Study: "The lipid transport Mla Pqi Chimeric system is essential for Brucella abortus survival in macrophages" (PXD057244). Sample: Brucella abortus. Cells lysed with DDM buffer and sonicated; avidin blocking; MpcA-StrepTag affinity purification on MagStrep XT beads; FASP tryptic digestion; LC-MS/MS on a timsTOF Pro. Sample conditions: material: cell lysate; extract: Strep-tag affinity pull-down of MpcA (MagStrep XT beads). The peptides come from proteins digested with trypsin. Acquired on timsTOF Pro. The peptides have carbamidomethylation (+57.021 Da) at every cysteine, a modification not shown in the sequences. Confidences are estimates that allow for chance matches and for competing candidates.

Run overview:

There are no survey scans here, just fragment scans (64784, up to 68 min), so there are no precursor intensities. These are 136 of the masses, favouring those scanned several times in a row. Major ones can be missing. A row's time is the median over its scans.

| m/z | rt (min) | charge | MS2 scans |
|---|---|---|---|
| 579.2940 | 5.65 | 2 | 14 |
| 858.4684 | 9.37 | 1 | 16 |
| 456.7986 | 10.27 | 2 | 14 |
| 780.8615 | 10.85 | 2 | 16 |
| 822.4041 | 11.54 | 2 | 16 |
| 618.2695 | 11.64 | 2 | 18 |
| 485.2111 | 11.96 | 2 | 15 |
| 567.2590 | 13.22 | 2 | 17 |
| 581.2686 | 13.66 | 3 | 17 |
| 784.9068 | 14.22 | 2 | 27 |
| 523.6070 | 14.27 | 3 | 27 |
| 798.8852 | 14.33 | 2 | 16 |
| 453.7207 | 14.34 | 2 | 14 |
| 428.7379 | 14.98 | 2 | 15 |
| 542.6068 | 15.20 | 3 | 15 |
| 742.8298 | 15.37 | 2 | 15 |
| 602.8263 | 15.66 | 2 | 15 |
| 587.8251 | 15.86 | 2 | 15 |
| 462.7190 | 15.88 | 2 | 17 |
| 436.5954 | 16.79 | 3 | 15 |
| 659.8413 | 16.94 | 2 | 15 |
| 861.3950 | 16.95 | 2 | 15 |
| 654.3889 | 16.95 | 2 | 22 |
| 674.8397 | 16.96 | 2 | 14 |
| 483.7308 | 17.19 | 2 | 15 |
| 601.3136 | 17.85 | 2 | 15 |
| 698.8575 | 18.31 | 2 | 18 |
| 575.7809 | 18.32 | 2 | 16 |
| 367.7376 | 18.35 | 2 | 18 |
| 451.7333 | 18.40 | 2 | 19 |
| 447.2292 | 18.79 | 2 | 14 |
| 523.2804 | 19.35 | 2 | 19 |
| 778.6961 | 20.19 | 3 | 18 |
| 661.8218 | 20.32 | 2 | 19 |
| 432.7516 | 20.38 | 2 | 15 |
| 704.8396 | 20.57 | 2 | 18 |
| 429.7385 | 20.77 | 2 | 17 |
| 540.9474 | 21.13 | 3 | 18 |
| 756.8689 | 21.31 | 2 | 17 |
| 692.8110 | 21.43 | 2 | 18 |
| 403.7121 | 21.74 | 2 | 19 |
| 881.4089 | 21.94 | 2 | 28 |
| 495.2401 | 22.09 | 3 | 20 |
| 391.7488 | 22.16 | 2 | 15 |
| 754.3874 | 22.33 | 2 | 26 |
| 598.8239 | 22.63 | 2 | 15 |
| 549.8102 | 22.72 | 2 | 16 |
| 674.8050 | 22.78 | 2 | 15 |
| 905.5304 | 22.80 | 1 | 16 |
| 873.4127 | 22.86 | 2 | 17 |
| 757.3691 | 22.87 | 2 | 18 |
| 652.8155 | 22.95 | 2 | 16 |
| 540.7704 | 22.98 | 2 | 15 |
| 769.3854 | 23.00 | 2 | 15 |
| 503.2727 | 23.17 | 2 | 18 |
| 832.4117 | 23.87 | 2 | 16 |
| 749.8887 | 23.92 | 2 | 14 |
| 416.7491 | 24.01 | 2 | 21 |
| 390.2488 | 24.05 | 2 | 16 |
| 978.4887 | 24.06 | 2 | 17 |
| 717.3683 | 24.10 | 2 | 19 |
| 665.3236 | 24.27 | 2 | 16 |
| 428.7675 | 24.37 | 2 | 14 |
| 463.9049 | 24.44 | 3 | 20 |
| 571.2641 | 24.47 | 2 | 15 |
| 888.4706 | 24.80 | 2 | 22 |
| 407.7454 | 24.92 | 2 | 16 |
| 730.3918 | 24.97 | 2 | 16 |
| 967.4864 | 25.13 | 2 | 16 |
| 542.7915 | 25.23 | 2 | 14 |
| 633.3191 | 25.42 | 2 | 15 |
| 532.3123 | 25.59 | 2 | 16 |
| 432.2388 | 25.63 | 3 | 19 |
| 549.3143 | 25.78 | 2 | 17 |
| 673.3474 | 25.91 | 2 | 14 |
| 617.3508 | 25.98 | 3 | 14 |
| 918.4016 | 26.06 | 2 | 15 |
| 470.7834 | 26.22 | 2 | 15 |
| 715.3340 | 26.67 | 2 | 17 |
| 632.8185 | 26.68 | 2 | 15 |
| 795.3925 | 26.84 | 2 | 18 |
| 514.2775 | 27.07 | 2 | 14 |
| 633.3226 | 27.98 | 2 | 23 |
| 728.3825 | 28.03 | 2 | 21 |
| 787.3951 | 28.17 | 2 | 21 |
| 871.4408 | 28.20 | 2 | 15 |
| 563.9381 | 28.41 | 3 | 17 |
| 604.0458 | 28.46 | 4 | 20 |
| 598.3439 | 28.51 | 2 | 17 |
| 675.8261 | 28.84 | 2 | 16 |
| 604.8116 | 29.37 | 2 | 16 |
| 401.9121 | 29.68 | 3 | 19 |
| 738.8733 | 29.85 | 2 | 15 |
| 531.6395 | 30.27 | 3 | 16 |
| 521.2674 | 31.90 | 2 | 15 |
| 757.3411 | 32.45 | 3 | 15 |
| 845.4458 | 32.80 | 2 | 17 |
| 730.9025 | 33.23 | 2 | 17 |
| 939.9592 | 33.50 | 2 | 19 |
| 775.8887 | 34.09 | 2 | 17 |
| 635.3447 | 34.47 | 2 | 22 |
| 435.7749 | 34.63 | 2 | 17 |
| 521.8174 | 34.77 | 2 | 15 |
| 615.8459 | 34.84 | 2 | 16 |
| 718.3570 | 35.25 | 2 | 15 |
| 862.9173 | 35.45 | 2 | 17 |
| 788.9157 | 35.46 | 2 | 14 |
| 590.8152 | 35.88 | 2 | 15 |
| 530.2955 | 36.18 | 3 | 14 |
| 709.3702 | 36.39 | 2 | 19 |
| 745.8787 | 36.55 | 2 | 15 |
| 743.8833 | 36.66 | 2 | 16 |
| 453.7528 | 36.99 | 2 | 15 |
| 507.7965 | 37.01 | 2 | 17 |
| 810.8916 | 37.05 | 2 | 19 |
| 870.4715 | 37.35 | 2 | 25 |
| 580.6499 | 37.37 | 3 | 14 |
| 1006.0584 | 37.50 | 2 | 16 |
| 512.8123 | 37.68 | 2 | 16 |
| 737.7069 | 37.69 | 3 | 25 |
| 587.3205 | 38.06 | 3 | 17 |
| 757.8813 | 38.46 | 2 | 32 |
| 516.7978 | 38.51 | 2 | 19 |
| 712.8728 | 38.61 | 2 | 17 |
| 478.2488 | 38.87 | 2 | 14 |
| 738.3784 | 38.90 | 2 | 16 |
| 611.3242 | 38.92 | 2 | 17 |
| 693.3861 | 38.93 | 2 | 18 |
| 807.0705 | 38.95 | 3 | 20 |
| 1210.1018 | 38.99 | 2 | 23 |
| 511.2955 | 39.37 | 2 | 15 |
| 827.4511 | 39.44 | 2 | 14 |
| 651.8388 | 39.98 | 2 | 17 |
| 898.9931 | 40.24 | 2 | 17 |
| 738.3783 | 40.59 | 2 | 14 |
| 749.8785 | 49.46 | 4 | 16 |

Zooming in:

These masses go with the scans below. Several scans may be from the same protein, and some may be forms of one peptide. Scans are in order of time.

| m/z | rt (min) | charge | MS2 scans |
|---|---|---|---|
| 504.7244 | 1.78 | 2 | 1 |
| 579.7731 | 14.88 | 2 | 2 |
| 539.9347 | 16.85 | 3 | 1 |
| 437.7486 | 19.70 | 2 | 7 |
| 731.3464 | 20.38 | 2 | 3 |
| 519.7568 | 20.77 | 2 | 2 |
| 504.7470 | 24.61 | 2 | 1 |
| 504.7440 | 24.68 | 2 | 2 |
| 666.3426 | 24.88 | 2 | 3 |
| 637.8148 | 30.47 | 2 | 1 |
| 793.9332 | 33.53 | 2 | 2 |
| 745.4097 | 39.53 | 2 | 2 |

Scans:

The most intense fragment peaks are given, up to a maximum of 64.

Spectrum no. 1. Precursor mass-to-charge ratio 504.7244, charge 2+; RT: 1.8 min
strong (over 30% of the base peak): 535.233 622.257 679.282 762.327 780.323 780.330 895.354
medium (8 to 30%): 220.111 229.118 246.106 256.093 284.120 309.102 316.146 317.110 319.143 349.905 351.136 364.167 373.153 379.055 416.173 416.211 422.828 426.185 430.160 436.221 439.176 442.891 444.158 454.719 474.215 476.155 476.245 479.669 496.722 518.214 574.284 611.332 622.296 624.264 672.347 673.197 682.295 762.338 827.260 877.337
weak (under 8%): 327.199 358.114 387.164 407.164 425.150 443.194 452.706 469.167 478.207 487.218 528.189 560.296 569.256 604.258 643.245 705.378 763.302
Labelled peaks:
* 364.167 = y3
* 478.207 = y4
* 535.233 = y5
* 622.257 = y6
* 679.282 = y7
* 780.330 = y8
* 895.354 = y9
* 229.118 = b2
* 474.215 = b5
* 763.302 = y8-NH3
* 877.337 = y9-H2O
* 439.176 = y9-H2O(2+)
* 246.106 = int(TGS)
Putative peptide: LDTGSGNCGK, 99%
Source protein: TldD protein, hypothetical (BruAb1_0487, Q57EQ2)

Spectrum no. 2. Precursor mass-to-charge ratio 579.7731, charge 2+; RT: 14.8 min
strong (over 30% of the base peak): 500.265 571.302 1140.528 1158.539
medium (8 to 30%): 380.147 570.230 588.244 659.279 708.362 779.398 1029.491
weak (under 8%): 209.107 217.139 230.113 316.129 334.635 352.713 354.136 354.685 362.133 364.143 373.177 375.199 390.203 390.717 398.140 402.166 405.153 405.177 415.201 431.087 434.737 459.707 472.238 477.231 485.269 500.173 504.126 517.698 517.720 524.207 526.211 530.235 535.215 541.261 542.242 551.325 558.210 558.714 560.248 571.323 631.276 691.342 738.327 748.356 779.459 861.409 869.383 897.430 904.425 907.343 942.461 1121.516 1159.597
Labelled peaks:
* 500.265 = y4
* 571.302 = y5
* 708.362 = y6
* 354.685 = y6(2+)
* 779.398 = y7
* 390.203 = y7(2+)
* 942.461 = y8
* 1029.491 = y9
* 380.147 = b3
* 588.244 = b5
* 659.279 = b6
* 691.342 = y6-NH3
* 362.133 = b3-H2O
* 570.230 = b5-H2O
* 738.327 = b7-H2O
* 560.248 = a5
* 1158.539 = parent
Putative peptide: ESYAHAPMPR, 99%
Source protein: TldD protein, hypothetical (BruAb1_0487, Q57EQ2)

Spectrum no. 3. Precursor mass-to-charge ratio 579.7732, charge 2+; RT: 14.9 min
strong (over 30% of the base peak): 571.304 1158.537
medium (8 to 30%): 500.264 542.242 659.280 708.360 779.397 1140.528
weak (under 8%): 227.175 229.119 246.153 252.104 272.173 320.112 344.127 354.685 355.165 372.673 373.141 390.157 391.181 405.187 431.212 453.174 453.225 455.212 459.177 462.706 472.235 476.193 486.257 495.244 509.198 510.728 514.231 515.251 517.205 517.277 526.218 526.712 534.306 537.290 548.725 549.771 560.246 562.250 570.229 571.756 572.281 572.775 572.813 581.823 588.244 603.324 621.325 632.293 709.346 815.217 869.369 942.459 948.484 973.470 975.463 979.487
Same precursor as scan 2 and at about the same time. Recurring here: scan 2's b5, b6, y4, y5, y6, y6(2+), y7 and y8.
Labelled peaks:
* 272.173 = y2
* 500.264 = y4
* 571.304 = y5
* 708.360 = y6
* 354.685 = y6(2+)
* 779.397 = y7
* 942.459 = y8
* 515.251 = y9(2+)
* 588.244 = b5
* 659.280 = b6
* 570.229 = b5-H2O
* 869.369 = b8-H2O
* 560.246 = a5
* 1158.537 = parent
Putative peptide: ESYAHAPMPR, 99%
Source protein: TldD protein, hypothetical (BruAb1_0487, Q57EQ2)

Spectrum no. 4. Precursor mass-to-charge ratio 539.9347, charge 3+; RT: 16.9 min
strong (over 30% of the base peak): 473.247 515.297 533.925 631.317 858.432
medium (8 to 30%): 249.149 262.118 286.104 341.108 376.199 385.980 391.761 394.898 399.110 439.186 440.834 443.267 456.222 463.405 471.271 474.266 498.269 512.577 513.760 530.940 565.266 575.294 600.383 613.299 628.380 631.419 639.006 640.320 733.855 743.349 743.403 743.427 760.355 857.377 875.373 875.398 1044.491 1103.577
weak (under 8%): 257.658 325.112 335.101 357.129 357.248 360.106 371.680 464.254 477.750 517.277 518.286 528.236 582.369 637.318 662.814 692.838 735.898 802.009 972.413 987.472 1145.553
Labelled peaks:
* 376.199 = y3
* 473.247 = y4
* 631.317 = y6
* 760.355 = y7
* 875.373 = y8
* 515.297 = b5
* 628.380 = b6
* 743.403 = b7
* 858.432 = b8
* 987.472 = b9
* 1044.491 = b10
* 1145.553 = b11
* 456.222 = y4-NH3
* 613.299 = y6-H2O
* 371.680 = y7-H2O(2+)
* 857.377 = y8-H2O
* 972.413 = y9-H2O
* 498.269 = b5-NH3
* 249.149 = b5-H2O(2+)
* 600.383 = a6
* 533.925 = parent-H2O(3+)
* 360.106 = int(DDE)
Putative peptide: RGSLTIDDEGTPSNR, 99%
Source protein: TldD protein, hypothetical (BruAb1_0487, Q57EQ2)

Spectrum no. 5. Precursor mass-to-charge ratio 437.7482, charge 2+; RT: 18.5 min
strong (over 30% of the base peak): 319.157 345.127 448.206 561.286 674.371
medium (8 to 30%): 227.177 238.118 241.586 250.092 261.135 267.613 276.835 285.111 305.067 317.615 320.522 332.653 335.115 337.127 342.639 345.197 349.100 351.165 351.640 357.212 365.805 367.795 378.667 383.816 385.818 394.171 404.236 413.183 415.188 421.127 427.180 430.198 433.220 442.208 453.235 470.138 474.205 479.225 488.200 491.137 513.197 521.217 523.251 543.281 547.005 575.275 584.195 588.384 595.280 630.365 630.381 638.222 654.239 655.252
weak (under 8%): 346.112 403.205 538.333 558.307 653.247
Labelled peaks:
* 319.157 = y3
* 448.206 = y4
* 561.286 = y5
* 674.371 = y6
* 430.198 = y4-H2O
* 543.281 = y5-H2O
* 538.333 = b5-H2O
Putative peptide: TVLIEDGK, 65%
Source protein: TldD protein, hypothetical (BruAb1_0487, Q57EQ2), if the peptide is right

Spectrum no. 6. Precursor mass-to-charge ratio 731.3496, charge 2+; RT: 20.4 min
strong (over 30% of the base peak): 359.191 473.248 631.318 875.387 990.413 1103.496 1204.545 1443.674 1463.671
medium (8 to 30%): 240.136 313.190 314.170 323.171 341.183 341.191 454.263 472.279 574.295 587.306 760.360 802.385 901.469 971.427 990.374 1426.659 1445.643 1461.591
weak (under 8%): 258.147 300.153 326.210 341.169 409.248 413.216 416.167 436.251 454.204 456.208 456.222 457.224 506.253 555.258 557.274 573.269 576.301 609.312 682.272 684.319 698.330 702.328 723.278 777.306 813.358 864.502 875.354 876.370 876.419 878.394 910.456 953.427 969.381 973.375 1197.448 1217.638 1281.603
Relative to scan 4, this peptide measures about 156.10 Da lighter. Shared peaks include scan 4's y4, y6, y7 and y8. Moved by the same mass: scan 4's b5 to 359.191 (b4 here), b6 to 472.279 (b5 here), b7 to 587.306 (b6 here), b8 to 702.328 (b7 here).
Labelled peaks:
* 473.248 = y4
* 574.295 = y5
* 631.318 = y6
* 760.360 = y7
* 875.387 = y8
* 990.413 = y9
* 1103.496 = y10
* 1204.545 = y11
* 258.147 = b3
* 359.191 = b4
* 472.279 = b5
* 587.306 = b6
* 702.328 = b7
* 456.222 = y4-NH3
* 557.274 = y5-NH3
* 240.136 = b3-H2O
* 341.183 = b4-H2O
* 454.263 = b5-H2O
* 684.319 = b7-H2O
* 813.358 = b8-H2O
* 971.427 = b10-H2O
Putative peptide: GSLTIDDEGTPSNR, 99%
Source protein: TldD protein, hypothetical (BruAb1_0487, Q57EQ2)

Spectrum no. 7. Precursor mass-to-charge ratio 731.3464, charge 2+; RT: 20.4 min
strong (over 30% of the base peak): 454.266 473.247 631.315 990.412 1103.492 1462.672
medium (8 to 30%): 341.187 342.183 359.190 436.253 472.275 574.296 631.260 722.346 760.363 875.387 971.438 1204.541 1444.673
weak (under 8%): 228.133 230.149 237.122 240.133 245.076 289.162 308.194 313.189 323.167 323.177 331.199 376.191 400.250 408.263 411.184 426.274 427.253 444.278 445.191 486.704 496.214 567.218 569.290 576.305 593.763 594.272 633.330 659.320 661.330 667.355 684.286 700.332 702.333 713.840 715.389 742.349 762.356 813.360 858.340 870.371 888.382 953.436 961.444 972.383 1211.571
The same precursor as scan 6 and at about the same time. The peaks in common include scan 6's y4, y5, y6, y7, y8, y9, y10 and y11.
Labelled peaks:
* 289.162 = y2
* 376.191 = y3
* 473.247 = y4
* 574.296 = y5
* 631.315 = y6
* 760.363 = y7
* 875.387 = y8
* 990.412 = y9
* 1103.492 = y10
* 1204.541 = y11
* 659.320 = y12(2+)
* 359.190 = b4
* 472.275 = b5
* 702.333 = b7
* 888.382 = b9
* 742.349 = y7-H2O
* 972.383 = y9-H2O
* 486.704 = y9-H2O(2+)
* 593.763 = y11-H2O(2+)
* 594.272 = y11-NH3(2+)
* 240.133 = b3-H2O
* 341.187 = b4-H2O
* 454.266 = b5-H2O
* 569.290 = b6-H2O
* 813.360 = b8-H2O
* 870.371 = b9-H2O
* 971.438 = b10-H2O
* 230.149 = a3
* 331.199 = a4
* 444.278 = a5
* 722.346 = parent-H2O(2+)
* 245.076 = int(DE)
* 445.191 = int(TIDD)
Putative peptide: GSLTIDDEGTPSNR, 99%
Source protein: TldD protein, hypothetical (BruAb1_0487, Q57EQ2)

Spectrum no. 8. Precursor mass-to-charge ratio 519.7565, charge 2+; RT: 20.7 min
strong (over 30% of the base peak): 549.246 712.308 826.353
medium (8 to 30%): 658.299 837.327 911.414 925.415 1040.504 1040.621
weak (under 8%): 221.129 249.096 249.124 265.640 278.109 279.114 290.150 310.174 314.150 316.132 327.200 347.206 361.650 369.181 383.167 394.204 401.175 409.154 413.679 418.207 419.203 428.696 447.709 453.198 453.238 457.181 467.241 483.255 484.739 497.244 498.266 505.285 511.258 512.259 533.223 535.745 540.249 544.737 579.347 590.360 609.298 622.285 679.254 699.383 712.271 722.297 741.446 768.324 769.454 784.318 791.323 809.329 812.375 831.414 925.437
Labelled peaks:
* 290.150 = y2
* 418.207 = y3
* 549.246 = y4
* 712.308 = y5
* 826.353 = y6
* 413.679 = y6(2+)
* 925.415 = y7
* 327.200 = b3
* 401.175 = y3-NH3
* 809.329 = y6-NH3
* 310.174 = b3-NH3
* 409.154 = int(NYM)
Putative peptide: LVNYMQDR, 99%
Source protein: TldD protein, hypothetical (BruAb1_0487, Q57EQ2)

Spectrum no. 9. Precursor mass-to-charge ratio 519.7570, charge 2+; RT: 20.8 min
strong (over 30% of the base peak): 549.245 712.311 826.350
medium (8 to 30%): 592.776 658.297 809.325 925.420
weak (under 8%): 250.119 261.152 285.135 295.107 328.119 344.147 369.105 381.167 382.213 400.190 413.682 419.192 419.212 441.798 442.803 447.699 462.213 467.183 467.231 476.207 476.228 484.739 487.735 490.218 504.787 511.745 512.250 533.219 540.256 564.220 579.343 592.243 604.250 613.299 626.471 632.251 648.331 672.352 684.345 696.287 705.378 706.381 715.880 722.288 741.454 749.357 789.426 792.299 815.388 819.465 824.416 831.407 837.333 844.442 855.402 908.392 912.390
The same precursor as scan 8 and at about the same time. Recurring here: that scan's y4, y5, y6, y6(2+) and y7.
Labelled peaks:
* 549.245 = y4
* 712.311 = y5
* 826.350 = y6
* 413.682 = y6(2+)
* 925.420 = y7
* 749.357 = b6
* 400.190 = y3-H2O
* 809.325 = y6-NH3
* 908.392 = y7-NH3
Putative peptide: LVNYMQDR, 99%
Source protein: TldD protein, hypothetical (BruAb1_0487, Q57EQ2)

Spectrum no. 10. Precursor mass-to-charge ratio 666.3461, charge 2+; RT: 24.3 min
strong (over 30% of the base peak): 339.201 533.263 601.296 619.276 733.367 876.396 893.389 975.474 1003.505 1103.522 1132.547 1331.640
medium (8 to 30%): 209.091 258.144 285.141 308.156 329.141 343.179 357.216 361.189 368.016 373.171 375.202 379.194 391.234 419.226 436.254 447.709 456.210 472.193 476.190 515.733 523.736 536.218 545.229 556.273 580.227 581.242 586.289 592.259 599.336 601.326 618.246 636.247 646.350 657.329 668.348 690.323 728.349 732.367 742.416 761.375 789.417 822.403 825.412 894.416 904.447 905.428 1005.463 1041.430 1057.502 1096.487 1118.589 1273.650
Labelled peaks:
* 375.202 = y3
* 646.350 = y6
* 761.375 = y7
* 876.396 = y8
* 975.474 = y9
* 258.144 = b3
* 357.216 = b4
* 1057.502 = y10-NH3
* 339.201 = b4-H2O
* 657.329 = parent-H2O(2+)
Putative peptide: GVTVVDDGTIAER, 99%
Source protein: TldD protein, hypothetical (BruAb1_0487, Q57EQ2)

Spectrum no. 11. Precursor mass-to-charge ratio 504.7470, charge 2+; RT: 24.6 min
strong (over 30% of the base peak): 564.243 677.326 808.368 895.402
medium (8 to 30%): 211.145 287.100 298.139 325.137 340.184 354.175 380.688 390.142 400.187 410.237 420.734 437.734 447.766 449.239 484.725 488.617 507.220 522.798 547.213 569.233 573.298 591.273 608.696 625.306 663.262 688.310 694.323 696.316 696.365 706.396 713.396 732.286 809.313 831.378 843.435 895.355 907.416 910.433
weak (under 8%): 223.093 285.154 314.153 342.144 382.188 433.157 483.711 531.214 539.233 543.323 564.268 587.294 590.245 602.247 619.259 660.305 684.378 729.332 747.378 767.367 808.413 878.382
Labelled peaks:
* 507.220 = y4
* 564.243 = y5
* 677.326 = y6
* 808.368 = y7
* 895.402 = y8
* 547.213 = y5-NH3
* 660.305 = y6-NH3
* 878.382 = y8-NH3
* 314.153 = b3-H2O
* 285.154 = int(IGN)
* 287.100 = int(GND)
Putative peptide: ISMIGNDMK, 99%
Source protein: TldD protein, hypothetical (BruAb1_0487, Q57EQ2)

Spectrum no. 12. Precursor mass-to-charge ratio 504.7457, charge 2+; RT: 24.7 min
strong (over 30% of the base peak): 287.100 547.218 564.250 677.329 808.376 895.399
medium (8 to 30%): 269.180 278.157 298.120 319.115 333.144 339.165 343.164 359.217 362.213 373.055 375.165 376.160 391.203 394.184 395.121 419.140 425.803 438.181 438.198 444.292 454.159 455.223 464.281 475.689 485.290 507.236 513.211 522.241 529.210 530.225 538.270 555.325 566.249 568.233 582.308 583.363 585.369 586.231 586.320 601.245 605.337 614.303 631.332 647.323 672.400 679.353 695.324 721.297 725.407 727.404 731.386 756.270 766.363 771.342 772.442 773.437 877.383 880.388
The same precursor as scan 11 and at about the same time. Shared peaks include that scan's y5, y6, y7 and y8.
Labelled peaks:
* 278.157 = y2
* 564.250 = y5
* 677.329 = y6
* 339.165 = y6(2+)
* 808.376 = y7
* 895.399 = y8
* 375.165 = y3-H2O
* 376.160 = y3-NH3
* 547.218 = y5-NH3
* 877.383 = y8-H2O
* 287.100 = int(GND)
Putative peptide: ISMIGNDMK, 99%
Source protein: TldD protein, hypothetical (BruAb1_0487, Q57EQ2)

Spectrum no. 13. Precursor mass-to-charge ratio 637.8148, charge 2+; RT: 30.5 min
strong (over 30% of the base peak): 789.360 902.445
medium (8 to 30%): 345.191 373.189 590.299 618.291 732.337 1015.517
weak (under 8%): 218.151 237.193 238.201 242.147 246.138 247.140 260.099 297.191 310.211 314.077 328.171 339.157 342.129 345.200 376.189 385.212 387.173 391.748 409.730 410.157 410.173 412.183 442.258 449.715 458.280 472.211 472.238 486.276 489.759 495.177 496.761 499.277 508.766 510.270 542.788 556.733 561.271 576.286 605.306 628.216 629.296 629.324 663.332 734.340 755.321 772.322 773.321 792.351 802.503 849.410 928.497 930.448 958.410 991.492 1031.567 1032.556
Labelled peaks:
* 561.271 = y5
* 618.291 = y6
* 732.337 = y7
* 789.360 = y8
* 902.445 = y9
* 1015.517 = y10
* 373.189 = b4
* 486.276 = b5
* 772.322 = y8-NH3
* 458.280 = a5
* 629.296 = parent-NH3(2+)
* 773.321 = y8-NH3 M+1
Putative peptide: GAMLIGNGPDAMK, 99%
Source protein: TldD protein, hypothetical (BruAb1_0487, Q57EQ2)

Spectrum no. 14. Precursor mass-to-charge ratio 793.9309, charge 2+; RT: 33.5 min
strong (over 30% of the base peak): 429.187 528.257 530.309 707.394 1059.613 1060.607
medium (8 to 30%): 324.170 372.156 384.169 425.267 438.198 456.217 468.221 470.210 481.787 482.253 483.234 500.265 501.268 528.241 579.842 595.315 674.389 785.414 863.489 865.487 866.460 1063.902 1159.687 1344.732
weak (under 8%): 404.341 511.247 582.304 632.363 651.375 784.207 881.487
Labelled peaks:
* 425.267 = y3
* 707.394 = y6
* 863.489 = y8
* 481.787 = y9(2+)
* 1059.613 = y10
* 530.309 = y10(2+)
* 579.842 = y11(2+)
* 1344.732 = y12
* 429.187 = b4
* 528.257 = b5
* 500.265 = a5
* 785.414 = parent-NH3(2+)
Putative peptide: GGQWVPVGVGQPHLR, 99%
Source protein: TldD protein, hypothetical (BruAb1_0487, Q57EQ2)

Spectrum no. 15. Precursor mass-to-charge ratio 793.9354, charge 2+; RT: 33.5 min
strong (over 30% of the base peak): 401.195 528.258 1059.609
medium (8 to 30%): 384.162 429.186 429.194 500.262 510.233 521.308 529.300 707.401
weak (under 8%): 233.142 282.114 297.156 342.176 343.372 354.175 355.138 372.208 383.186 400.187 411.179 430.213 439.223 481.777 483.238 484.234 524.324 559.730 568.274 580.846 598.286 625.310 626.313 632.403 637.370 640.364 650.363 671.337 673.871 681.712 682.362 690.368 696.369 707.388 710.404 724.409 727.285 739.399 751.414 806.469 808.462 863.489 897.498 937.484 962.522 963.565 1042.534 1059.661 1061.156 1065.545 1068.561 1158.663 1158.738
The same precursor as scan 14 and at about the same time. Recurring here: that scan's b4, b5, y6, y8, y9(2+) and y10.
Labelled peaks:
* 650.363 = y5
* 707.401 = y6
* 806.469 = y7
* 863.489 = y8
* 481.777 = y9(2+)
* 1059.609 = y10
* 1158.663 = y11
* 429.186 = b4
* 528.258 = b5
* 625.310 = b6
* 937.484 = b10
* 1065.545 = b11
* 690.368 = y6-NH3
* 411.179 = b4-H2O
* 401.195 = a4
* 500.262 = a5
* 342.176 = int(GVGQ)
Putative peptide: GGQWVPVGVGQPHLR, 99%
Source protein: TldD protein, hypothetical (BruAb1_0487, Q57EQ2)

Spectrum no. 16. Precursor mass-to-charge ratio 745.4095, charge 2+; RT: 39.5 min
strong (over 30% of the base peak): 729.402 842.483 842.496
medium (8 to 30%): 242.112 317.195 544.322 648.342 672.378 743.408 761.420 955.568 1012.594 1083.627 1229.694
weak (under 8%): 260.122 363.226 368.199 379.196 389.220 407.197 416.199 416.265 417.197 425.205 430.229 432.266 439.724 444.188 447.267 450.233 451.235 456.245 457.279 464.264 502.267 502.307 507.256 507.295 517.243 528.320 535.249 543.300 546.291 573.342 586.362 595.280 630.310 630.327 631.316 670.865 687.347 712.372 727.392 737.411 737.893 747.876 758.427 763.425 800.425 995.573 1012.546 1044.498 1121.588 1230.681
Labelled peaks:
* 317.195 = y3
* 416.265 = y4
* 544.322 = y5
* 672.378 = y6
* 729.402 = y7
* 842.483 = y8
* 955.568 = y9
* 1012.594 = y10
* 1083.627 = y11
* 1230.681 = y12
* 260.122 = b3
* 407.197 = b4
* 535.249 = b6
* 648.342 = b7
* 761.420 = b8
* 712.372 = y7-NH3
* 995.573 = y10-NH3
* 242.112 = b3-H2O
* 517.243 = b6-H2O
* 630.327 = b7-H2O
* 743.408 = b8-H2O
* 800.425 = b9-H2O
* 379.196 = a4
* 507.256 = a6
* 389.220 = int(FAGL)
Putative peptide: TSAFAGLLGQQVAAR, 99%
Source protein: TldD protein, hypothetical (BruAb1_0487, Q57EQ2)

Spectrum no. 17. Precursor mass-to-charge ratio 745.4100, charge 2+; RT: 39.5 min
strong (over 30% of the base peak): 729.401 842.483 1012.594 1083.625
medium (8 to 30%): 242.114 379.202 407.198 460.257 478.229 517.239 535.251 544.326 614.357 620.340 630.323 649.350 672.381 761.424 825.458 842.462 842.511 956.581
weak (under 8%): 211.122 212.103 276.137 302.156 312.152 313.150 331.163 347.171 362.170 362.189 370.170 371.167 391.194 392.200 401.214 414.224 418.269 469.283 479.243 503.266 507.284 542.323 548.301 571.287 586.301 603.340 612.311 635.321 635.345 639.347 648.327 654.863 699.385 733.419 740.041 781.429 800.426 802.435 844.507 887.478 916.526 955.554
The same precursor as scan 16 and at about the same time. Recurring here: scan 16's b8, y5, y6, y7, y8, y9, y10 and y11.
Labelled peaks:
* 544.326 = y5
* 672.381 = y6
* 729.401 = y7
* 842.483 = y8
* 955.554 = y9
* 1012.594 = y10
* 1083.625 = y11
* 542.323 = y11(2+)
* 407.198 = b4
* 478.229 = b5
* 535.251 = b6
* 648.327 = b7
* 761.424 = b8
* 825.458 = y8-NH3
* 242.114 = b3-H2O
* 517.239 = b6-H2O
* 630.323 = b7-H2O
* 800.426 = b9-H2O
* 620.340 = a7
* 347.171 = int(AFAG)
Putative peptide: TSAFAGLLGQQVAAR, 99%
Source protein: TldD protein, hypothetical (BruAb1_0487, Q57EQ2)

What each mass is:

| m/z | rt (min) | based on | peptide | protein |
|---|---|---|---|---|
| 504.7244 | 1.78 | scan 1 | LDTGSGNCGK | TldD protein, hypothetical (Q57EQ2) |
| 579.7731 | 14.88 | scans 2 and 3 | ESYAHAPMPR | TldD protein, hypothetical (Q57EQ2) |
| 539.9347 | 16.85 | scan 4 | RGSLTIDDEGTPSNR | TldD protein, hypothetical (Q57EQ2) |
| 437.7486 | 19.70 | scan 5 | TVLIEDGK (uncertain) | TldD protein, hypothetical (Q57EQ2), if the peptide is right |
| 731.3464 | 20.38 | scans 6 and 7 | GSLTIDDEGTPSNR | TldD protein, hypothetical (Q57EQ2) |
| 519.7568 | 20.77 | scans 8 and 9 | LVNYMQDR | TldD protein, hypothetical (Q57EQ2) |
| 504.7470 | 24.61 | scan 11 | ISMIGNDMK | TldD protein, hypothetical (Q57EQ2) |
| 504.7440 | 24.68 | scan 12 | ISMIGNDMK | TldD protein, hypothetical (Q57EQ2) |
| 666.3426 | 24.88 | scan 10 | GVTVVDDGTIAER | TldD protein, hypothetical (Q57EQ2) |
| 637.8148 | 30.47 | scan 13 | GAMLIGNGPDAMK | TldD protein, hypothetical (Q57EQ2) |
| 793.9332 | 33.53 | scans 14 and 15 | GGQWVPVGVGQPHLR | TldD protein, hypothetical (Q57EQ2) |
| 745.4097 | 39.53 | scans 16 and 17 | TSAFAGLLGQQVAAR | TldD protein, hypothetical (Q57EQ2) |

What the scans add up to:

- Scans 1, 2, 3, 4, 6, 7, 8, 9, 10, 11, 12, 13, 14, 15, 16 and 17: 10 peptides of TldD protein, hypothetical (BruAb1_0487, Q57EQ2). These scans cover residues 266-308, 317-324, 341-350, 412-424 and 426-459 of its 470 residues. Scan 5 may belong here too.